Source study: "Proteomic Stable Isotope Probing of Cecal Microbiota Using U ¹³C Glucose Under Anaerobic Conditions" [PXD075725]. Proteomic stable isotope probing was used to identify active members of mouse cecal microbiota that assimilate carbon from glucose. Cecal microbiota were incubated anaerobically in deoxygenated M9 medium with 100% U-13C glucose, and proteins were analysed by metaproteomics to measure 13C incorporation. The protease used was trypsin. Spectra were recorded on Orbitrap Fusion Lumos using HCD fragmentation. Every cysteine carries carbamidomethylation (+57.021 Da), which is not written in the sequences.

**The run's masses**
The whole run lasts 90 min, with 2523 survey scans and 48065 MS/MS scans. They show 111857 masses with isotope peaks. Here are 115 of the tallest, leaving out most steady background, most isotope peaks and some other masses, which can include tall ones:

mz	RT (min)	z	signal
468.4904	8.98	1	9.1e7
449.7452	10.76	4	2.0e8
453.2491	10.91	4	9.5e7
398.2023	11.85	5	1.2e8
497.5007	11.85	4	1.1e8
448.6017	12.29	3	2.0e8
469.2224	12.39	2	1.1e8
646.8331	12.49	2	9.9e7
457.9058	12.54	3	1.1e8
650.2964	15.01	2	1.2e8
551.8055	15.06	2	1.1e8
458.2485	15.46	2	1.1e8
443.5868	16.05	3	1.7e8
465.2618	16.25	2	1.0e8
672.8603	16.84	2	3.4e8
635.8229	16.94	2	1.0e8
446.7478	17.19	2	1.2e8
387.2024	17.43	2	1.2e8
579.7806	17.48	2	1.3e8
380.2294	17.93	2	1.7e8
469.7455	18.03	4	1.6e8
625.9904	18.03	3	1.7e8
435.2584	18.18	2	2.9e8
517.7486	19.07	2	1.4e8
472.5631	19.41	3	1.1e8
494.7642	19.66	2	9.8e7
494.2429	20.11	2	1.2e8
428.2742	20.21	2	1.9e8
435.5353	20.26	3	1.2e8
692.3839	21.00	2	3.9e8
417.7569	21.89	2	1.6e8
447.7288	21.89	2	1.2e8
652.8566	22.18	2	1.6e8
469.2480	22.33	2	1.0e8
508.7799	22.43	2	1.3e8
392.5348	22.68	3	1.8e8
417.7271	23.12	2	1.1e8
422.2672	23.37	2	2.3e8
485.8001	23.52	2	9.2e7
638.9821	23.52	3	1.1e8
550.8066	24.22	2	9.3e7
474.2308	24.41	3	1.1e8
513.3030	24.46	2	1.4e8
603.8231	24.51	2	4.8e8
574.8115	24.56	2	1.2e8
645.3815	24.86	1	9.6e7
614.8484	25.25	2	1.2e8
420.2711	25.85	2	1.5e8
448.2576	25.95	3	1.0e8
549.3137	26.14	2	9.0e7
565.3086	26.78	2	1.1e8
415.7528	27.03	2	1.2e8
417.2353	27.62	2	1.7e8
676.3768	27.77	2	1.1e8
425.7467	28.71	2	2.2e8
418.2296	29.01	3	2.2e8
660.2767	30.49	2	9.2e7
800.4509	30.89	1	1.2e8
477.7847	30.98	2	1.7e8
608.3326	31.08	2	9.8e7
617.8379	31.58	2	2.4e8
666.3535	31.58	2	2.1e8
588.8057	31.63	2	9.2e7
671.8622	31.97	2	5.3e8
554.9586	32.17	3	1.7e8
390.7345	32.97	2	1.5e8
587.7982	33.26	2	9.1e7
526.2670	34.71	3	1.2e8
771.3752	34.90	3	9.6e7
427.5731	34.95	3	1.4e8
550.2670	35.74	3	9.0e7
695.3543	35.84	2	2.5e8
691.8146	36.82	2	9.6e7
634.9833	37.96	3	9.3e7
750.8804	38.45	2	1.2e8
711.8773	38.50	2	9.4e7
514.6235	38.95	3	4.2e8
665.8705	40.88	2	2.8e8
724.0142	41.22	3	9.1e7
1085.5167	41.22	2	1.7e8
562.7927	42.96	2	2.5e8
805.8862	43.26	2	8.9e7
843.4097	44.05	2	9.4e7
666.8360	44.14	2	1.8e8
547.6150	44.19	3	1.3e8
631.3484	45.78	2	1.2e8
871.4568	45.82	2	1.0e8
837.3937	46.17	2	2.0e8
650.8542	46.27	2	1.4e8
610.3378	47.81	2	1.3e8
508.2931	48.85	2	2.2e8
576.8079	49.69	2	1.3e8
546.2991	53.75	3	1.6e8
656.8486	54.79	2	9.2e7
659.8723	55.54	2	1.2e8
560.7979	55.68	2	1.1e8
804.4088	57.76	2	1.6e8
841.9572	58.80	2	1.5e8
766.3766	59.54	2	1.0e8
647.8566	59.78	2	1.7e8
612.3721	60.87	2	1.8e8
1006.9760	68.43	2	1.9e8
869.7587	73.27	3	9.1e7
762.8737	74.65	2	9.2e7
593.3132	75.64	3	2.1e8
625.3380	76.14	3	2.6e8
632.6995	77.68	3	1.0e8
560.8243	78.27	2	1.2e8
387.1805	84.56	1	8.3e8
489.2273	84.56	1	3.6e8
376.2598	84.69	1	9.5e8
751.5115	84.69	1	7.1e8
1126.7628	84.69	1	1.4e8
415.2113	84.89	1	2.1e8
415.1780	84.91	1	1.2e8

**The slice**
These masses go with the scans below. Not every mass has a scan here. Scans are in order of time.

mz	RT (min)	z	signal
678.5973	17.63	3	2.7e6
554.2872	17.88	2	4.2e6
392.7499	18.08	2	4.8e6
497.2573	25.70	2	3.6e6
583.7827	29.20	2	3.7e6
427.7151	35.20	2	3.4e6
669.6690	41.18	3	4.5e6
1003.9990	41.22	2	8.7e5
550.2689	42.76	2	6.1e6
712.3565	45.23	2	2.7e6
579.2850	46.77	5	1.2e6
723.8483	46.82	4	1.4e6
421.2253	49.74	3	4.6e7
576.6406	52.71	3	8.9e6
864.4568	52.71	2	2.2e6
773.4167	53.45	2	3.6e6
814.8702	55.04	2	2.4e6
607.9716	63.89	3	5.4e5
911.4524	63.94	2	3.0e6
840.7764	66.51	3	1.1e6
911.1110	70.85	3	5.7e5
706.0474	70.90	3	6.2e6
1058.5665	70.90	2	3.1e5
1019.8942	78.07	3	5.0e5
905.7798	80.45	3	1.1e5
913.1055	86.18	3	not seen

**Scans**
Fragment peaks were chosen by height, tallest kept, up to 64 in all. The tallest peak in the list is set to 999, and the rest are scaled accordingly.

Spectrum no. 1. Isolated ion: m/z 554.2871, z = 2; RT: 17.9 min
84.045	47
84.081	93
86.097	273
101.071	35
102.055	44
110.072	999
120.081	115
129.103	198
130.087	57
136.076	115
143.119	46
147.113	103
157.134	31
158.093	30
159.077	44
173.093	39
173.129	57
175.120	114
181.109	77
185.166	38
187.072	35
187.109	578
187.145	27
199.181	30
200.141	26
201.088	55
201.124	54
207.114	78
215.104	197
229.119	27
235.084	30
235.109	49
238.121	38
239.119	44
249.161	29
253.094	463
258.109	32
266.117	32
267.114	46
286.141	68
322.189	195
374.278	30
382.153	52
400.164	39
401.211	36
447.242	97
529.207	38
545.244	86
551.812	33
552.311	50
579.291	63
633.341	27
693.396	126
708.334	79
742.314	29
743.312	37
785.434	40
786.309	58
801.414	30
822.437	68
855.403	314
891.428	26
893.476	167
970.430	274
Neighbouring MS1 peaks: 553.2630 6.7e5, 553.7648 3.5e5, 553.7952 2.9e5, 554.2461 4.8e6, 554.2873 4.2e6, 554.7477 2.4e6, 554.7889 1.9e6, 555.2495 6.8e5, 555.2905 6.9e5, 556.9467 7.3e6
Peptide call: DVAEGFDKVK (prob. 0.99)
Peaks accounted for: y1 147.113 | y3 374.278 | y6 693.396 | y7 822.437 | y8 893.476 | y8^2+ 447.242 | b2 215.104 | b3 286.141 | y1-H2O 129.103 | y1-NH3 130.087 | a2 187.109 | internal AEG 258.109 | imm E-H2O 84.045 | imm K-NH3 84.081 | imm E 102.055 | imm F 120.081
Probably co-isolated: HDFEQEFR [z=2] - y1 175.120 | b2 253.094 | y2 322.189 | b3 400.164 | b4 529.207 | y4 579.291 | y5 708.334 | b6 786.309 | y6 855.403 | y7 970.430

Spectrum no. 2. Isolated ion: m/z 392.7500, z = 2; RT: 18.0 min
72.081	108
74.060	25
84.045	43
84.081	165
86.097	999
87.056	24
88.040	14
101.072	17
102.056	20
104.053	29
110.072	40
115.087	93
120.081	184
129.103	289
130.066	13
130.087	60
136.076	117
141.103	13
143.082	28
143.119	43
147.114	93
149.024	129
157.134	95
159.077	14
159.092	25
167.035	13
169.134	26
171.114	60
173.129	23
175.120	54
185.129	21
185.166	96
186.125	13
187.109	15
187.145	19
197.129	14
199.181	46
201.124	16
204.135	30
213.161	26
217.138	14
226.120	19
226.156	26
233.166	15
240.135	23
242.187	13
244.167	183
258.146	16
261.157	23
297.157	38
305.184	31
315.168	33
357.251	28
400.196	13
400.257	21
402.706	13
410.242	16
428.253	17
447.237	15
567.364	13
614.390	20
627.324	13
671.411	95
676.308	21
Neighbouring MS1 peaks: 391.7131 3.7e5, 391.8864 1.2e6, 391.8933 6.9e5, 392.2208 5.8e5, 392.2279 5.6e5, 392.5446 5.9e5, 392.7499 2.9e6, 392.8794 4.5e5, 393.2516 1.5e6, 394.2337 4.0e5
Peptide call: IGASVLPK (prob. 0.75); LGSGILPK (prob. 0.20)
The fragments do not clearly separate these candidates.
Peaks accounted for, taking the likeliest candidate: y1 147.114 | y2 244.167 | y3 357.251 | y6 614.390 | y7 671.411 | b2 171.114 | b5 428.253 | y1-H2O 129.103 | y1-NH3 130.087 | y2-H2O 226.156 | b5-H2O 410.242 | a2 143.119 | a5 400.257 | internal AS 159.077 | internal VL-CO 185.166 | internal SV 187.109 | internal VL 213.161 | internal ASV-H2O 240.135 | internal ASV 258.146 | internal GASV 315.168 | imm V 72.081 | imm K-NH3 84.081 | imm L/I 86.097

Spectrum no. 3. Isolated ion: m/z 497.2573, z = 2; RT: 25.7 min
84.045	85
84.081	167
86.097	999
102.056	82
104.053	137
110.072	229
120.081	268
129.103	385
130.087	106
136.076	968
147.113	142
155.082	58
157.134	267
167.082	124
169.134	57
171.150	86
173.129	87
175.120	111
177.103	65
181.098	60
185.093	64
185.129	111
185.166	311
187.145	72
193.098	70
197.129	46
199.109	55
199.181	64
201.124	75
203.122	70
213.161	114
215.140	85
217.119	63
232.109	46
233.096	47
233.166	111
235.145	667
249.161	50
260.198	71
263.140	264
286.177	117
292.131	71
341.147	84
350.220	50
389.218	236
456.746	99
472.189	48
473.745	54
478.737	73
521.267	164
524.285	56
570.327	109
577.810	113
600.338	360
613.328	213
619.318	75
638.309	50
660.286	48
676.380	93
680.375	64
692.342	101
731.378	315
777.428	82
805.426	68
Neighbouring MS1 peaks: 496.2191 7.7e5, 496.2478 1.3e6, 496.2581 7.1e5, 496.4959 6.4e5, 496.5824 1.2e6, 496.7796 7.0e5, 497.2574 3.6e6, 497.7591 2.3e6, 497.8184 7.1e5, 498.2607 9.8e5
Peptide call: YVMPQDLK (prob. 0.98)
Peaks accounted for: y1 147.113 | y2 260.198 | y5 600.338 | y6 731.378 | b2 263.140 | y1-H2O 129.103 | y1-NH3 130.087 | a2 235.145 | internal PQD 341.147 | internal MPQD 472.189 | imm Q-NH3 84.045 | imm K-NH3 84.081 | imm L/I 86.097 | imm M 104.053 | imm Y 136.076

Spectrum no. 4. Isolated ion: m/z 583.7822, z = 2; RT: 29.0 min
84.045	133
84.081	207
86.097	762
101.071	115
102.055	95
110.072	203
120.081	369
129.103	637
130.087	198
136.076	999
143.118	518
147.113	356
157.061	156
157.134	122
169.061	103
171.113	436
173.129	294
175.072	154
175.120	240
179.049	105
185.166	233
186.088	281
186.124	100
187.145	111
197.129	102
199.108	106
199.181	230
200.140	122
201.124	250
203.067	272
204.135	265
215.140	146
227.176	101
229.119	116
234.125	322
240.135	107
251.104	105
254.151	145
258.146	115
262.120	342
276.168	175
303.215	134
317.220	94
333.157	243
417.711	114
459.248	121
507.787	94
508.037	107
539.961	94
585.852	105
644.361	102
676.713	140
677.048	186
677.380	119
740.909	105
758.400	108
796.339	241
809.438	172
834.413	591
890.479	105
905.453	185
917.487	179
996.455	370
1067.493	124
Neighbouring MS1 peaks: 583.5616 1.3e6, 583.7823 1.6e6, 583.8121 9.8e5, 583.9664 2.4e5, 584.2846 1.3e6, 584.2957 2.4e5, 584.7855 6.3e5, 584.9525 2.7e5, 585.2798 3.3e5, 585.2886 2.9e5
Peptide call: VASLDEEFEK (prob. 0.99)
Peaks accounted for: y1 147.113 | y6 796.339 | y8 996.455 | y9 1067.493 | b2 171.113 | b3 258.146 | y1-H2O 129.103 | y1-NH3 130.087 | b3-H2O 240.135 | a2 143.118 | imm E-H2O 84.045 | imm K-NH3 84.081 | imm L/I 86.097 | imm E 102.055 | imm F 120.081

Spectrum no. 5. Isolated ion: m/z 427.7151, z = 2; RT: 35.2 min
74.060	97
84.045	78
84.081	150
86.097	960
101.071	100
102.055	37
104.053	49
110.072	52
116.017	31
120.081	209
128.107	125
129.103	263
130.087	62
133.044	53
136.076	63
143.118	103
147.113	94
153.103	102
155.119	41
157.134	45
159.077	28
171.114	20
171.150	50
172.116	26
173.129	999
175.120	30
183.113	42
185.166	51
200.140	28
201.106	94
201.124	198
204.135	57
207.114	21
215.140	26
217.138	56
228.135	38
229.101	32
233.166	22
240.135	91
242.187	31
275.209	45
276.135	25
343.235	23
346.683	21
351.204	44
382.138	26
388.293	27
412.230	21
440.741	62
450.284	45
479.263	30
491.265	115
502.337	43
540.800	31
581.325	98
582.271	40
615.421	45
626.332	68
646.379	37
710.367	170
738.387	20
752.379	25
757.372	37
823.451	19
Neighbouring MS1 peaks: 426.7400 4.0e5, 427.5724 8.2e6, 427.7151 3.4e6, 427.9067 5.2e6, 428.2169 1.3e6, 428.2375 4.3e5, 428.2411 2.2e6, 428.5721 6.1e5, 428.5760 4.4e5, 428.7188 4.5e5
Peptide call: PMFGAFGK (prob. 0.85)
Peaks accounted for: y1 147.113 | y2 204.135 | y3 351.204 | y5 479.263 | y5^2+ 240.135 | y6 626.332 | y7 757.372 | b2 229.101 | y1-H2O 129.103 | y1-NH3 130.087 | a2 201.106 | imm K-NH3 84.081 | imm M 104.053 | imm F 120.081

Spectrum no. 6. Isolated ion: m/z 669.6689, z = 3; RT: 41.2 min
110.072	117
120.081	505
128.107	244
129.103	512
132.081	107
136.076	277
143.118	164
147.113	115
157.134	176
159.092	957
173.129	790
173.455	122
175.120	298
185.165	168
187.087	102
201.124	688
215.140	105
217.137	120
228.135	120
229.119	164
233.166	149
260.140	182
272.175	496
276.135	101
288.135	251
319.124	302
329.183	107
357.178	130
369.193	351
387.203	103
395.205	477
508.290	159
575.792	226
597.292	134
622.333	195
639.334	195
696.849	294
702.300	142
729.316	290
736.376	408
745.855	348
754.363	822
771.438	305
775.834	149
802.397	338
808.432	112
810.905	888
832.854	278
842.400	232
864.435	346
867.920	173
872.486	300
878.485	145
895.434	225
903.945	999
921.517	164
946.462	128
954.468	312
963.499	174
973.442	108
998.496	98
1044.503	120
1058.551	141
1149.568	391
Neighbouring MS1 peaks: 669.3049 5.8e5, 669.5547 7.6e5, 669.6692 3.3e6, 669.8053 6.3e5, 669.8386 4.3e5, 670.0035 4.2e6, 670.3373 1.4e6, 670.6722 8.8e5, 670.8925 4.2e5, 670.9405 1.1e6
Peptide call: VTWIDDKGEVQNNIGYR (prob. 0.99)
Peaks accounted for: y1 175.120 | y3 395.205 | y4 508.290 | y5 622.333 | y6 736.376 | y7 864.435 | y8 963.499 | y10 1149.568 | y11^2+ 639.334 | y12^2+ 696.849 | y13^2+ 754.363 | y14^2+ 810.905 | y15^2+ 903.945 | y16^2+ 954.468 | b2 201.124 | b3 387.203 | b9 1044.503 | y13-NH3^2+ 745.855 | y14-NH3^2+ 802.397 | y15-NH3^2+ 895.434 | b3-H2O 369.193 | a2 173.129 | internal VQ 228.135 | internal ID 229.119 | internal TW-CO 260.140 | internal TW 288.135 | internal EVQ 357.178 | imm Y 136.076 | imm W 159.092

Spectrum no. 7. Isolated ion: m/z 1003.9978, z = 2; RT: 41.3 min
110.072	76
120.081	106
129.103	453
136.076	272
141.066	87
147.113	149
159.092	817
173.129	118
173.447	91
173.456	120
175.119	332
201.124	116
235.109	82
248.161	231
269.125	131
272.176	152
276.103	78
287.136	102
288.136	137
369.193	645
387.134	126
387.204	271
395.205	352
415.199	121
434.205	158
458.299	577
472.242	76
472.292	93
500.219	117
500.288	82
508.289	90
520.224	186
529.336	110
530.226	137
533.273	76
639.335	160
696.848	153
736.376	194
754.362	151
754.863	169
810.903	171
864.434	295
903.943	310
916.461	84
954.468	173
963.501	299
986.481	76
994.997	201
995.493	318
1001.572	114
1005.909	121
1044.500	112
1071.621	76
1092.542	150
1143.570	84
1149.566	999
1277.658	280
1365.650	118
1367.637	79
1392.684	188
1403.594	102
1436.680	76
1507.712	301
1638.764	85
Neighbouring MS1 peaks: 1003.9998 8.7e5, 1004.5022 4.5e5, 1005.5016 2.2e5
Same neutral mass as scan 6, in a different charge state and at about the same time. The peaks in common include that scan's y8, y10, y11^2+, y12^2+, y13^2+, y14^2+, y15^2+ and y16^2+.
Peptide call: VTWIDDKGEVQNNIGYR (prob. 0.99)
Peaks accounted for: y1 175.119 | y3 395.205 | y4 508.289 | y6 736.376 | y7 864.434 | y8 963.501 | y9 1092.542 | y10 1149.566 | y11 1277.658 | y11^2+ 639.335 | y12 1392.684 | y12^2+ 696.848 | y13 1507.712 | y13^2+ 754.362 | y14^2+ 810.903 | y15^2+ 903.943 | y16^2+ 954.468 | b2 201.124 | b3 387.204 | b4 500.288 | b9 1044.500 | b10 1143.570 | b3-H2O 369.193 | a2 173.129 | a4 472.292 | precursor-H2O^2+ 994.997 | precursor-NH3^2+ 995.493 | internal TW 288.136 | internal WID 415.199 | internal IDDK 472.242 | internal WIDD 530.226 | imm Y 136.076 | imm W 159.092 | y13^2+ isotope 754.863

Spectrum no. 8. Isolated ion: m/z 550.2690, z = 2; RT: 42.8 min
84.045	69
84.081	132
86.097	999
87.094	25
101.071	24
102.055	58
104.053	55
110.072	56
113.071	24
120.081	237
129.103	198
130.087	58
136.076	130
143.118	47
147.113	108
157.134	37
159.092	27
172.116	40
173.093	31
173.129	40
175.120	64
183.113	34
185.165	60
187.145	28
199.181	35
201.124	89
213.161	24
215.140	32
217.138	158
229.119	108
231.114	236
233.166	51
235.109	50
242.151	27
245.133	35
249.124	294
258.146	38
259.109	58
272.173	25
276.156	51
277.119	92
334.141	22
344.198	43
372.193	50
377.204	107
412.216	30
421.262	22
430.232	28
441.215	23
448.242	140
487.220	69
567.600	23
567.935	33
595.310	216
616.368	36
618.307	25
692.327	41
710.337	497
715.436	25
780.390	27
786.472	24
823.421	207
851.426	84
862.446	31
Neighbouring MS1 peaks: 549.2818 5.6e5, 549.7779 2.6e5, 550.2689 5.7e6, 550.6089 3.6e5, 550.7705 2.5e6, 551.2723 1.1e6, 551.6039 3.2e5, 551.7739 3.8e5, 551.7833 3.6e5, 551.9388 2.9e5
Peptide call: EFIDFATEK (prob. 0.99)
Peaks accounted for: y1 147.113 | y2 276.156 | y3 377.204 | y4 448.242 | y5 595.310 | y6 710.337 | y7 823.421 | y7^2+ 412.216 | b2 277.119 | y1-H2O 129.103 | y1-NH3 130.087 | y2-H2O 258.146 | y4-H2O 430.232 | y6-H2O 692.327 | b2-H2O 259.109 | b3-H2O 372.193 | b4-H2O 487.220 | a1 102.055 | a2 249.124 | internal AT 173.093 | internal ID-CO 201.124 | internal ID 229.119 | internal DFA 334.141 | imm E-H2O 84.045 | imm K-NH3 84.081 | imm L/I 86.097 | imm F 120.081

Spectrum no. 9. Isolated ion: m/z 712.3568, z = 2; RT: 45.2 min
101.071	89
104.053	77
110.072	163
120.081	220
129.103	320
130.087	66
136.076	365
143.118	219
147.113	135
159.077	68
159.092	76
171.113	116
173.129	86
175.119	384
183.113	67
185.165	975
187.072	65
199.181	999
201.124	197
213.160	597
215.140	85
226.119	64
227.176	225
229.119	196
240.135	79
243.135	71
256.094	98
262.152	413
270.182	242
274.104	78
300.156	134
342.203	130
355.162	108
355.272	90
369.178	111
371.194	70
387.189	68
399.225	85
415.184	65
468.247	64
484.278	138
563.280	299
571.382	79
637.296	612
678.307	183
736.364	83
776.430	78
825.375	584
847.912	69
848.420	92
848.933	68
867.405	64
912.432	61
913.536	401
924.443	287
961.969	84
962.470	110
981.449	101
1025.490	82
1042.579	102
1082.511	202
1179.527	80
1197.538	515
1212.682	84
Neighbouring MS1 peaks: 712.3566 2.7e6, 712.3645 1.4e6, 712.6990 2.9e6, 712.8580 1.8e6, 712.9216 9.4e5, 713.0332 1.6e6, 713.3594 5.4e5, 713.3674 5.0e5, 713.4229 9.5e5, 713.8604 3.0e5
Peptide call: LIDGTVFDSSVDR (prob. 0.99)
Peaks accounted for: y1 175.119 | y5 563.280 | y6 678.307 | y7 825.375 | y8 924.443 | y9 1025.490 | y10 1082.511 | y11 1197.538 | b2 227.176 | b3 342.203 | b4 399.225 | y11-H2O 1179.527 | a2 199.181 | internal DGT-H2O 256.094 | internal DGT 274.104 | internal IDGT 387.189 | imm F 120.081
Probably co-isolated: VLVEADITANKNMVPYDSR [z=3] - b2 213.160 | y2 262.152 | y5 637.296 | y6 736.364 | y7 867.405 | y8 981.449

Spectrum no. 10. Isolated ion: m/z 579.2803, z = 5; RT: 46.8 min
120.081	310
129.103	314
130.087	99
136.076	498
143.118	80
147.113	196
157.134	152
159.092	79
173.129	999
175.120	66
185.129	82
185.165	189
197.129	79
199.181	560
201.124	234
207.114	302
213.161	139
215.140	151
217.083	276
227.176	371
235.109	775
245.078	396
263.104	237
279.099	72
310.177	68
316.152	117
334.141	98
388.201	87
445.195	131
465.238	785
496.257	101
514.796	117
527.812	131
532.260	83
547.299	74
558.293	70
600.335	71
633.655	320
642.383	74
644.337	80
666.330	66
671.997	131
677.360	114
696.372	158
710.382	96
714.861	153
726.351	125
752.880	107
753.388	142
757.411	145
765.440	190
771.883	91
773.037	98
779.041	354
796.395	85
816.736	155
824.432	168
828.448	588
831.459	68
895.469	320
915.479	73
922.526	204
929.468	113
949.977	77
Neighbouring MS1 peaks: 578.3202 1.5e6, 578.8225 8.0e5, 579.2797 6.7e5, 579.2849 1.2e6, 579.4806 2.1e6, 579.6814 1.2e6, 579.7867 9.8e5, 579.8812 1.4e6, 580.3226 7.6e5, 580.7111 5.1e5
Peptide call: SIDEIGTYDPMKNPSEFHVDAEAAKK (prob. 0.99)
Peaks accounted for: y1 147.113 | y8 831.459 | y10^2+ 558.293 | y12^2+ 666.330 | y13^2+ 714.861 | y14^2+ 771.883 | y17^2+ 949.977 | y17^3+ 633.655 | y18^3+ 671.997 | y19^3+ 726.351 | y21^3+ 779.041 | y22^3+ 816.736 | b2 201.124 | b3 316.152 | b4 445.195 | y1-H2O 129.103 | y1-NH3 130.087 | y6-NH3 600.335 | a2 173.129 | imm F 120.081 | imm Y 136.076

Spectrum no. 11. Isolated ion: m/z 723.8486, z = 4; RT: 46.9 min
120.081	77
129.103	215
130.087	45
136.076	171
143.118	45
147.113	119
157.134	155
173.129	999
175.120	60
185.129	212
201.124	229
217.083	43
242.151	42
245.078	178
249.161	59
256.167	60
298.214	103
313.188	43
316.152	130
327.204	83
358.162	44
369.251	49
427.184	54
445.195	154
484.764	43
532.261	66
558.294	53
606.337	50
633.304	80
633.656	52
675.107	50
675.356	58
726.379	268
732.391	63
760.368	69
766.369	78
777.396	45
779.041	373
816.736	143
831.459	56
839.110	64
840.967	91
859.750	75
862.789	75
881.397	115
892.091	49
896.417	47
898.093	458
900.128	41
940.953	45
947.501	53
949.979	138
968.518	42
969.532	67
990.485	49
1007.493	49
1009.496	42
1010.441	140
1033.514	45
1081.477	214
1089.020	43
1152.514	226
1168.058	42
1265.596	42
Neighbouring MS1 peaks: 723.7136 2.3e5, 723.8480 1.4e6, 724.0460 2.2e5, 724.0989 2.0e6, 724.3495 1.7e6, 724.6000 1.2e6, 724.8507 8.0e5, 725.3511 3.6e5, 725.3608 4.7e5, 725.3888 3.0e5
The same neutral mass as scan 10, at another charge and at about the same time. Recurring here: scan 10's b4, y1, y8, y10^2+, y17^2+, y17^3+, y21^3+ and y22^3+.
Peptide call: SIDEIGTYDPMKNPSEFHVDAEAAKK (prob. 0.90)
Peaks accounted for: y1 147.113 | y7 732.391 | y8 831.459 | y9 968.518 | y9^2+ 484.764 | y10^2+ 558.294 | y17^2+ 949.979 | y17^3+ 633.656 | y18^2+ 1007.493 | y19^2+ 1089.020 | y21^2+ 1168.058 | y21^3+ 779.041 | y22^3+ 816.736 | y23^3+ 859.750 | y24^3+ 898.093 | b2 201.124 | b3 316.152 | b4 445.195 | y1-H2O 129.103 | y1-NH3 130.087 | b4-H2O 427.184 | a2 173.129 | internal SE 217.083 | internal DE 245.078 | internal IDE 358.162 | imm F 120.081 | imm Y 136.076

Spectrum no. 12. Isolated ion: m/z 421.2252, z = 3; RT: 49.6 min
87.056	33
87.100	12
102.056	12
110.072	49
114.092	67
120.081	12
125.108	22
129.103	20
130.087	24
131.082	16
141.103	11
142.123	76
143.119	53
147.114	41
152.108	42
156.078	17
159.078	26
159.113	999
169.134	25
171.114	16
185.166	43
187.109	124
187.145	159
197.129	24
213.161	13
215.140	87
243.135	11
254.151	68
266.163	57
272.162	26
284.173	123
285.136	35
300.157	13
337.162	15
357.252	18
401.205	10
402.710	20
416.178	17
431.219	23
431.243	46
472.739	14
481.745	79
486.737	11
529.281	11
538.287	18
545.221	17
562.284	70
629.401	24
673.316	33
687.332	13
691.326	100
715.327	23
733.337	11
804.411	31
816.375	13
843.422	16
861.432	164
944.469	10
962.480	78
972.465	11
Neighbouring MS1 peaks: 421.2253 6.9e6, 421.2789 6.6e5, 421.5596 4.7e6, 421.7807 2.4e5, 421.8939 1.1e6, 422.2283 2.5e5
Peptide call: SVLTGLEMFHK (prob. 0.99)
Peaks accounted for: y1 147.114 | y2 284.173 | y3 431.243 | y4 562.284 | y5 691.326 | y6 804.411 | y6^2+ 402.710 | y7 861.432 | y7^2+ 431.219 | y8 962.480 | y8^2+ 481.745 | y9^2+ 538.287 | b2 187.109 | y1-H2O 129.103 | y1-NH3 130.087 | y2-H2O 266.163 | y5-H2O 673.316 | y5-H2O^2+ 337.162 | y7-H2O 843.422 | y8-H2O 944.469 | y8-H2O^2+ 472.739 | y9-H2O^2+ 529.281 | a2 159.113 | internal TG-CO 131.082 | internal GL-CO 143.119 | internal TG 159.078 | internal GL 171.114 | internal VL-CO 185.166 | internal LT-CO 187.145 | internal LT-H2O 197.129 | internal VL 213.161 | internal LT 215.140 | internal LE 243.135 | internal LTG-H2O 254.151 | internal LTG 272.162 | internal FH 285.136 | internal GLE 300.157 | internal TGLE 401.205 | internal MFH 416.178 | internal EMFH 545.221 | imm E 102.056 | imm H 110.072 | imm F 120.081

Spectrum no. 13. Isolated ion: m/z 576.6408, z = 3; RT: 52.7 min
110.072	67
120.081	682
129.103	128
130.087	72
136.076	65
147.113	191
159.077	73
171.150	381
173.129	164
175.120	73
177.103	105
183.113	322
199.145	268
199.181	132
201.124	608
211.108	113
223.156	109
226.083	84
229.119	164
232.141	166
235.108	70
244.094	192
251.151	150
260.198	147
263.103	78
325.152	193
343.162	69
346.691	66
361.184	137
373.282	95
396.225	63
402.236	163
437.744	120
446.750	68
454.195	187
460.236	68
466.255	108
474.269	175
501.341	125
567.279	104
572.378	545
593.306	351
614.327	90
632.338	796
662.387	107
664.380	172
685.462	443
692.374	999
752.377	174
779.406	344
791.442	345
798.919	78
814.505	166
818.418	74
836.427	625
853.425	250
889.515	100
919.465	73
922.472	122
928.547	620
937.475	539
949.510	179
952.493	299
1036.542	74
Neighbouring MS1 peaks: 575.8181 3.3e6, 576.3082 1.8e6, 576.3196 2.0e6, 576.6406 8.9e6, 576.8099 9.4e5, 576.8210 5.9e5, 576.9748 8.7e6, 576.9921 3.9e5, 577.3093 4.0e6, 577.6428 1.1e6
Peptide call: HILGDGVVTGFGTIEGR (prob. 0.99)
Peaks accounted for: y1 175.120 | y2 232.141 | y3 361.184 | y4 474.269 | y6 632.338 | y7 779.406 | y8 836.427 | y9 937.475 | y10 1036.542 | b2 251.151 | b6 593.306 | b7 692.374 | b7^2+ 346.691 | b8 791.442 | b8^2+ 396.225 | b9^2+ 446.750 | b10 949.510 | y6-H2O 614.327 | y8-H2O 818.418 | y9-H2O 919.465 | y9-H2O^2+ 460.236 | b9-H2O^2+ 437.744 | b10-H2O^2+ 466.255 | a2 223.156 | a7 664.380 | internal TG 159.077 | internal VV-CO 171.150 | internal VT-CO 173.129 | internal VT-H2O 183.113 | internal VV 199.145 | internal VT 201.124 | internal LGDG 343.162 | imm H 110.072 | imm F 120.081

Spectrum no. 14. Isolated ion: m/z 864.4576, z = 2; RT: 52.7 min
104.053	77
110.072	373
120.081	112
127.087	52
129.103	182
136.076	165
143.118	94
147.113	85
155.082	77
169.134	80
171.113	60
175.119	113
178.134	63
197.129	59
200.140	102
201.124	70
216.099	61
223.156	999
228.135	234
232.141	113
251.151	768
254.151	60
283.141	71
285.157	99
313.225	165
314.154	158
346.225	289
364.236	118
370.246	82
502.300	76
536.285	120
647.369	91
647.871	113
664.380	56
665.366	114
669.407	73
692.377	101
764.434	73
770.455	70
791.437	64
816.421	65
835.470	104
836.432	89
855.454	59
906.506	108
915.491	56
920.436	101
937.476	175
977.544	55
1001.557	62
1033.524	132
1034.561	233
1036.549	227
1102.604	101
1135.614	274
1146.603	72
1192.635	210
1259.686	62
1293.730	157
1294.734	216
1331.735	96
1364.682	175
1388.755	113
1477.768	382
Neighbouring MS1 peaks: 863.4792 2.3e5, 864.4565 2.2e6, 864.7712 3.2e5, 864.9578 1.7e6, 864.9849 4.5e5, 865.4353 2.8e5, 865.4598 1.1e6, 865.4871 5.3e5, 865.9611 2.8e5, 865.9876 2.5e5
Same neutral mass as scan 13, in a different charge state and at about the same time. The peaks in common include that scan's b2, b7, b8, y1, y2, y8, y9 and y10.
Peptide call: HILGDGVVTGFGTIEGR (prob. 0.99)
Peaks accounted for: y1 175.119 | y2 232.141 | y8 836.432 | y9 937.476 | y10 1036.549 | y11 1135.614 | y12 1192.635 | y14 1364.682 | y15 1477.768 | b2 251.151 | b3 364.236 | b5 536.285 | b7 692.377 | b8 791.437 | b3-H2O 346.225 | a2 223.156 | a7 664.380 | precursor-H2O^2+ 855.454 | internal LG-CO 143.118 | internal LG 171.113 | internal VT 201.124 | imm H 110.072 | imm F 120.081

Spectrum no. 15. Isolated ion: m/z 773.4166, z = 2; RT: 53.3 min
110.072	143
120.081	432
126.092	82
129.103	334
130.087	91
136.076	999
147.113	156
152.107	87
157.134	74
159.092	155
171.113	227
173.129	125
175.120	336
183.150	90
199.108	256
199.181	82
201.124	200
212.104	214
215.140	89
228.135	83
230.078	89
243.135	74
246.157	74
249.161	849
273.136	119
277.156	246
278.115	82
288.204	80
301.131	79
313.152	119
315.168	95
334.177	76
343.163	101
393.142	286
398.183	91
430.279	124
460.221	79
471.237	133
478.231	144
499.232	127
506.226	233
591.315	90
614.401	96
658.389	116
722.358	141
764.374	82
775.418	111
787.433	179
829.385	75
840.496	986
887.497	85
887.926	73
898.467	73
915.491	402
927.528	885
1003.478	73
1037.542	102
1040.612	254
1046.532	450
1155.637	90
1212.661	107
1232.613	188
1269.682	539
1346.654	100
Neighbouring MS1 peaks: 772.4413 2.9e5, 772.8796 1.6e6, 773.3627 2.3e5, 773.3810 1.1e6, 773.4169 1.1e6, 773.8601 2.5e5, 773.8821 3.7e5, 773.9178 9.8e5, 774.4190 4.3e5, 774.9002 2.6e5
Peptide call: IYGGDISPEAIAIAR (prob. 0.99)
Peaks accounted for: y1 175.120 | y2 246.157 | y4 430.279 | y6 614.401 | y8 840.496 | y9 927.528 | y10 1040.612 | y11 1155.637 | y12 1212.661 | y13 1269.682 | b2 277.156 | b3 334.177 | b5 506.226 | b10 1003.478 | a2 249.161 | a5 478.231 | internal IS-CO 173.129 | internal IS 201.124 | internal GGD 230.078 | internal YGG 278.115 | internal GGDI 343.163 | internal YGGD 393.142 | imm Y 136.076

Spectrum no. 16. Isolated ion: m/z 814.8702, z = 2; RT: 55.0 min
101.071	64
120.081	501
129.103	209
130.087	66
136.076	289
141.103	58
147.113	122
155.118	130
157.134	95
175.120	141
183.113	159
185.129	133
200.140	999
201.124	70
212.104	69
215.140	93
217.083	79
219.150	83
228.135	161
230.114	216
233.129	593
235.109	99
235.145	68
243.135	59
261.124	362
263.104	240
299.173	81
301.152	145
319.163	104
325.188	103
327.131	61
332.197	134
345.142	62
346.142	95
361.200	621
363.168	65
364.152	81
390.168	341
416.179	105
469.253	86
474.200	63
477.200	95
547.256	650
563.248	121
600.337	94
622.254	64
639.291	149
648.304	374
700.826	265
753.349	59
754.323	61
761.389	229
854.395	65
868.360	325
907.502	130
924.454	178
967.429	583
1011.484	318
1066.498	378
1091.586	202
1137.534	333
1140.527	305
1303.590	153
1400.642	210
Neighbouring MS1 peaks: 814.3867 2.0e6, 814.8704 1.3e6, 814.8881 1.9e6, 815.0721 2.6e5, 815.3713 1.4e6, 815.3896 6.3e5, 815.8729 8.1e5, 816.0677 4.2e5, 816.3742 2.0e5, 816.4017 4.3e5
Peptide call: FDTQAVVNDYDWR (prob. 0.99)
Peaks accounted for: y1 175.120 | y2 361.200 | y4 639.291 | y5 754.323 | y6 868.360 | y7 967.429 | y8 1066.498 | y9 1137.534 | b2 263.104 | b3 364.152 | b5 563.248 | b7 761.389 | b3-H2O 346.142 | b4-H2O 474.200 | a2 235.109 | internal QAV 299.173 | internal TQA 301.152 | internal DTQ-H2O 327.131 | internal DTQ 345.142 | internal DTQA 416.179 | imm Q 101.071 | imm F 120.081 | imm Y 136.076
Probably co-isolated: NLPYESYITPMGDK [z=2] - y1 147.113 | b2 228.135 | y3 319.163 | b3 325.188 | y5 547.256 | y6 648.304 | y8 924.454 | y9 1011.484 | y10 1140.527 | y11 1303.590 | y12 1400.642

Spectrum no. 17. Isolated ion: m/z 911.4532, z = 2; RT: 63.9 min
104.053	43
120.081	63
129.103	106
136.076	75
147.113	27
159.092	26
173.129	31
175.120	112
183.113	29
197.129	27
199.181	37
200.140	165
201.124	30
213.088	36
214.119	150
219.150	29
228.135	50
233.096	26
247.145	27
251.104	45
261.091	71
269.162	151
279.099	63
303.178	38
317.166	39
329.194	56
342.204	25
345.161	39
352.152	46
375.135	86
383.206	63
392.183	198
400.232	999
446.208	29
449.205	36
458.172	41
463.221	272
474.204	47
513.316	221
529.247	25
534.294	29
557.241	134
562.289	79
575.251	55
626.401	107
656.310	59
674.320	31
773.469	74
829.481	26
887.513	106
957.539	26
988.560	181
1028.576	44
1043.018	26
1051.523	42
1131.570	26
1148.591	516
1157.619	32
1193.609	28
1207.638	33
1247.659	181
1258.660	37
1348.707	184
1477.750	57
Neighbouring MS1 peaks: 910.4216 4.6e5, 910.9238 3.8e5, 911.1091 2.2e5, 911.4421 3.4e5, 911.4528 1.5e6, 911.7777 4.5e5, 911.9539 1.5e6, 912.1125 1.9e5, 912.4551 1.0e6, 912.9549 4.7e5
Peptide call: VGGMETVCTNFLLPGAR (prob. 0.99)
Peaks accounted for: y1 175.120 | y3 303.178 | y4 400.232 | y5 513.316 | y6 626.401 | y7 773.469 | y8 887.513 | y9 988.560 | y10 1148.591 | y11 1247.659 | y12 1348.707 | y13 1477.750 | b3 214.119 | b4 345.161 | b5 474.204 | b6 575.251 | b7 674.320 | y4-NH3 383.206 | y10-NH3 1131.570 | b6-H2O 557.241 | b7-H2O 656.310 | a2 129.103 | a4 317.166 | a5 446.208 | internal TV-CO 173.129 | internal TV-H2O 183.113 | internal TV 201.124 | internal ME-CO 233.096 | internal ME 261.091 | internal GGME 375.135 | imm M 104.053 | imm F 120.081

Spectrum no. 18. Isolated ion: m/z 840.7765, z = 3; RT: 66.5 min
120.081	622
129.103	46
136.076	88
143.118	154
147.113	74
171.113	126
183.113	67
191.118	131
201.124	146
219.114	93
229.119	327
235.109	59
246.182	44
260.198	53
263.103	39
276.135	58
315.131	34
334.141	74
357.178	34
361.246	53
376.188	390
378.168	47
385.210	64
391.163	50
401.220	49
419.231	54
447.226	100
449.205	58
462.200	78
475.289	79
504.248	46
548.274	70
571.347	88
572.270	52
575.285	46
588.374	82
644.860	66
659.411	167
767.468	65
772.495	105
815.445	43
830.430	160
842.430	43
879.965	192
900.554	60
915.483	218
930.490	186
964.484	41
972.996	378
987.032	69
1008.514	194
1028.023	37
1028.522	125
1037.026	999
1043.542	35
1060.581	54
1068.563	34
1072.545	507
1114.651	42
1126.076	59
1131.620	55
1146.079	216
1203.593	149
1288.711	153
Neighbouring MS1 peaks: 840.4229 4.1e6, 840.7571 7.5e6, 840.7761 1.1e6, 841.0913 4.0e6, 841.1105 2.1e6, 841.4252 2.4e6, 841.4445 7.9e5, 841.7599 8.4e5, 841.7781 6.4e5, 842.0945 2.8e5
Peptide call: AVVDYITENNLPVMGHPVPVEVK (prob. 0.99)
Peaks accounted for: y1 147.113 | y2 246.182 | y5 571.347 | y7 767.468 | y12 1288.711 | y12^2+ 644.860 | y15^2+ 815.445 | y16^2+ 879.965 | y17^2+ 930.490 | y18^2+ 987.032 | y19^2+ 1068.563 | y20^2+ 1126.076 | b2 171.113 | b4 385.210 | b5 548.274 | y1-H2O 129.103 | a2 143.118 | imm Y 136.076

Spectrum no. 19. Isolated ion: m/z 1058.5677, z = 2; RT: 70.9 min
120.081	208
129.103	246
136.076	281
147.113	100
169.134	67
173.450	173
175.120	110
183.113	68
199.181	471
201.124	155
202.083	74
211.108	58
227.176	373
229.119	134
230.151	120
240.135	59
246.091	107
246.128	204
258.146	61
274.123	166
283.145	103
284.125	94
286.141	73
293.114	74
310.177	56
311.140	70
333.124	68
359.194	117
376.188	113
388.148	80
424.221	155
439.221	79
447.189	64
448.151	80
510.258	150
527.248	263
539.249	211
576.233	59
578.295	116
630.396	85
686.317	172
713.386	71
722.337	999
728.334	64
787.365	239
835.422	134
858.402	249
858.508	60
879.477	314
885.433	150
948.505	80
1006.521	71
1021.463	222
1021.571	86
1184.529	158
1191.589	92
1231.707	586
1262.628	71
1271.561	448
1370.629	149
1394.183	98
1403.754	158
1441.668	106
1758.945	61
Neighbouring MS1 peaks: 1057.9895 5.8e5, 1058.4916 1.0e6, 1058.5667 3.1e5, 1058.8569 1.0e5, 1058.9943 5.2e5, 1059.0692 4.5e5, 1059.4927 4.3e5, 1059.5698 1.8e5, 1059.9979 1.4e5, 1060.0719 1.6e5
Peptide call: TKEPGSLGDPLYLDVAATLR (prob. 0.90)
Peaks accounted for: y1 175.120 | y6 630.396 | y8 858.508 | y9 1021.571 | y11 1231.707 | y13 1403.754 | y17^2+ 879.477 | b2 230.151 | b3 359.194 | b7 713.386 | b9 885.433 | b4-NH3 439.221 | internal GSL-H2O 240.135 | internal GSL 258.146 | internal EPG 284.125 | internal LGD 286.141 | internal PGSLGD 527.248 | imm Y 136.076

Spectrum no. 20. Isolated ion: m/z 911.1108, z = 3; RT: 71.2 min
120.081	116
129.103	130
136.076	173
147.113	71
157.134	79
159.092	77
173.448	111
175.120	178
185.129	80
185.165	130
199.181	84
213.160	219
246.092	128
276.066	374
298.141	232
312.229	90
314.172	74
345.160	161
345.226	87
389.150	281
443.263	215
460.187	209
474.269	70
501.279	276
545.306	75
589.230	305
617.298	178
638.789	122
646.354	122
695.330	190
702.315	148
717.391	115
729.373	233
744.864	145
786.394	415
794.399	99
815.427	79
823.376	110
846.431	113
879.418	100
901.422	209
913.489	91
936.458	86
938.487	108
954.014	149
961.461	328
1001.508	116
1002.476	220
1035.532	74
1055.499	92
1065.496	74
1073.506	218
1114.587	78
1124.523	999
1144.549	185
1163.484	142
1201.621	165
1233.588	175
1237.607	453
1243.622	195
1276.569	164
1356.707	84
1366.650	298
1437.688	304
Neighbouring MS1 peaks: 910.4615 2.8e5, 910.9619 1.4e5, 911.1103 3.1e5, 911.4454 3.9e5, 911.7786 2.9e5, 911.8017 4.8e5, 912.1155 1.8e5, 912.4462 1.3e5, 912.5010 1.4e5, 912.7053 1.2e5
Peptide call: NMVTGAAQM[+15.9949]DGAIIVVAATDGPMPQTR (prob. 0.99)
Peaks accounted for: y1 175.120 | y4 501.279 | y6 729.373 | y7 786.394 | y8 901.422 | y9 1002.476 | y10 1073.506 | y11 1144.549 | y12 1243.622 | b2 246.092 | b3 345.160 | b12 1163.484 | b13 1276.569 | y10-H2O 1055.499 | internal IVV 312.229

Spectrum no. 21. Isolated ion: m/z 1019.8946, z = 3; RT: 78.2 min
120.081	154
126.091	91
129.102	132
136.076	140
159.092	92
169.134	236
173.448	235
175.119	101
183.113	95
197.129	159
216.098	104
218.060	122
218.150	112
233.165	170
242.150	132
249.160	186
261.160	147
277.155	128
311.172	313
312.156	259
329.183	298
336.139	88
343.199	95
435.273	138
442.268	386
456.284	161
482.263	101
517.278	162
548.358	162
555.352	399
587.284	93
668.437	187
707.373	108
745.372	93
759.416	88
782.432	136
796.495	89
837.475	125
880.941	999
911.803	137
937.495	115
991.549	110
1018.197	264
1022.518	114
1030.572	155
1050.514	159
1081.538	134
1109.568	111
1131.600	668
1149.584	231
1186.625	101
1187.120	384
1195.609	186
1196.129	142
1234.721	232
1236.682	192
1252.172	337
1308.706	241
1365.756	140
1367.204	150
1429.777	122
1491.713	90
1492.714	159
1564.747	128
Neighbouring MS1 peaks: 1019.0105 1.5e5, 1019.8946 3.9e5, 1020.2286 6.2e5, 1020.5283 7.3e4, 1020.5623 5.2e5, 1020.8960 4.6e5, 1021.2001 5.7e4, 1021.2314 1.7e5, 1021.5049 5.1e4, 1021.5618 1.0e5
Peptide call: VTQLLIQPQYKPMPVEQQVLELFTSK (prob. 0.90)
Peaks accounted for: y4 482.263 | y7 837.475 | y13^2+ 759.416 | y19^2+ 1131.600 | y21^2+ 1252.172 | y22^2+ 1308.706 | b3 329.183 | b4 442.268 | b5 555.352 | b6 668.437 | b7 796.495 | y1-H2O 129.102 | y20-H2O^2+ 1186.625 | y20-NH3^2+ 1187.120 | b2-H2O 183.113 | b3-H2O 311.172 | b3-NH3 312.156 | internal PV-CO 169.134 | internal PV 197.129 | internal LF-CO 233.165 | internal QL 242.150 | internal LF 261.160 | internal TQL 343.199 | internal TQLL 456.284 | internal PQYK 517.278 | internal PQYKPM 745.372 | imm F 120.081 | imm Y 136.076

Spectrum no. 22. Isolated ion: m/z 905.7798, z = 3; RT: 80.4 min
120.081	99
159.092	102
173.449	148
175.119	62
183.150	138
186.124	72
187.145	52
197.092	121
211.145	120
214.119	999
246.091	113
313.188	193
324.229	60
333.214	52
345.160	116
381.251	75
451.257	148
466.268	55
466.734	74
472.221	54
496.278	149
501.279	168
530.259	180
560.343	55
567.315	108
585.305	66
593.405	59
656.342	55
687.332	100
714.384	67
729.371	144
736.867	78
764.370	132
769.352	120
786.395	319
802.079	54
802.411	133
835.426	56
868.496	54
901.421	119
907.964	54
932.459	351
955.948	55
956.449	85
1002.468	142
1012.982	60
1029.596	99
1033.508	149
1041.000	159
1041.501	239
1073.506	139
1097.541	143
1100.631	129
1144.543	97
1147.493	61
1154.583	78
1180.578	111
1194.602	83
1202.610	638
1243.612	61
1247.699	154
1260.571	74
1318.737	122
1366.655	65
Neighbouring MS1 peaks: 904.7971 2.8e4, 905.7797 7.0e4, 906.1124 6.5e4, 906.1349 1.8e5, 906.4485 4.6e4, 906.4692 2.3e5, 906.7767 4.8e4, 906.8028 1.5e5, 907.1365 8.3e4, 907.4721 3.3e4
Relative to scan 20, this peptide measures about 15.99 Da lighter. Recurring here: that scan's y4, y6, y7, y8, y9, y10, y11 and y12. Shifted by that mass: that scan's b12 to 1147.493, b13 to 1260.571.
Peptide call: NMVTGAAQMDGAIIVVAATDGPMPQTR (prob. 0.99)
Peaks accounted for: y1 175.119 | y4 501.279 | y6 729.371 | y7 786.395 | y8 901.421 | y9 1002.468 | y10 1073.506 | y11 1144.543 | y12 1243.612 | b2 246.091 | b3 345.160 | b12 1147.493 | b13 1260.571
Probably co-isolated: VNVPILGIVENMAWFTPAPHPEER [z=3] - b2 214.119 | b3 313.188 | y4 530.259 | y6 764.370 | y8 932.459 | y9 1033.508 | y10 1180.578 | y11 1366.655

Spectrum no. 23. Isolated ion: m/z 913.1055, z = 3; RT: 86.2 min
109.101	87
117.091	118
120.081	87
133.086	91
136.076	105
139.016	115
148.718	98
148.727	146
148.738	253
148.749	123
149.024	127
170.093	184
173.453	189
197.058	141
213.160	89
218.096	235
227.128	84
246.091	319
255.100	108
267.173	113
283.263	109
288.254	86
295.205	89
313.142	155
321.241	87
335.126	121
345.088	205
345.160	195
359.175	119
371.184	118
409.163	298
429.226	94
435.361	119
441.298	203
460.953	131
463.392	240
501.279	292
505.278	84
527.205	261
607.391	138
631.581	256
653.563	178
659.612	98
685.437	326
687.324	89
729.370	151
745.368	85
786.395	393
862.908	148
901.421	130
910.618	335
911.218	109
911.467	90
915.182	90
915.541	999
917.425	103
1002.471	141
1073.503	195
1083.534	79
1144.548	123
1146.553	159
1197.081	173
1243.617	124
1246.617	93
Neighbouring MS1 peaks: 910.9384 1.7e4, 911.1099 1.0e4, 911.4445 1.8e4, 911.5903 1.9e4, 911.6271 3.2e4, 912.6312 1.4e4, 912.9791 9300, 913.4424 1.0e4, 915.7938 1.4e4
Peptide call: NMVTGAAQMDGAIIVVAATDGPMPQTR with a sodium ion in place of a proton (+21.982 Da) (unlocalised) (prob. 0.40)
Peaks accounted for: y4 501.279 | y6 729.370 | y7 786.395 | y8 901.421 | y9 1002.471 | y10 1073.503 | y11 1144.548 | y12 1243.617 | y23^2+ 1146.553 | y24^2+ 1197.081 | y25^2+ 1246.617 | b2 246.091 | b3 345.160 | a2 218.096

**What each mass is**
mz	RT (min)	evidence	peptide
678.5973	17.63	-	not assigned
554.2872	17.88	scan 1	DVAEGFDKVK
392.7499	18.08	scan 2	IGASVLPK (uncertain)
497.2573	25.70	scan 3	YVMPQDLK
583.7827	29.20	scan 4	VASLDEEFEK
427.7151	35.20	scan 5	PMFGAFGK
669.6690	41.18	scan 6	VTWIDDKGEVQNNIGYR
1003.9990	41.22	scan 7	VTWIDDKGEVQNNIGYR
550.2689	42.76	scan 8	EFIDFATEK
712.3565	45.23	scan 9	LIDGTVFDSSVDR
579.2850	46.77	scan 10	SIDEIGTYDPMKNPSEFHVDAEAAKK
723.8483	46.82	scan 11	SIDEIGTYDPMKNPSEFHVDAEAAKK
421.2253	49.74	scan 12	SVLTGLEMFHK
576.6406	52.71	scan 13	HILGDGVVTGFGTIEGR
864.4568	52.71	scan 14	HILGDGVVTGFGTIEGR
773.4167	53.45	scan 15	IYGGDISPEAIAIAR
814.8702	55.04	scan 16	FDTQAVVNDYDWR
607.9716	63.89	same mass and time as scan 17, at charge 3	VGGMETVCTNFLLPGAR
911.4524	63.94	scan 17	VGGMETVCTNFLLPGAR
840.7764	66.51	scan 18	AVVDYITENNLPVMGHPVPVEVK
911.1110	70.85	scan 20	NMVTGAAQM[+15.9949]DGAIIVVAATDGPMPQTR
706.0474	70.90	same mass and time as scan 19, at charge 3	TKEPGSLGDPLYLDVAATLR
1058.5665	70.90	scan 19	TKEPGSLGDPLYLDVAATLR
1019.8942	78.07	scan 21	VTQLLIQPQYKPMPVEQQVLELFTSK
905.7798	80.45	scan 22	NMVTGAAQMDGAIIVVAATDGPMPQTR
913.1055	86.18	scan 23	NMVTGAAQMDGAIIVVAATDGPMPQTR and a sodium ion in place of a proton (+21.982 Da), position not fixed by the fragments (only a guess)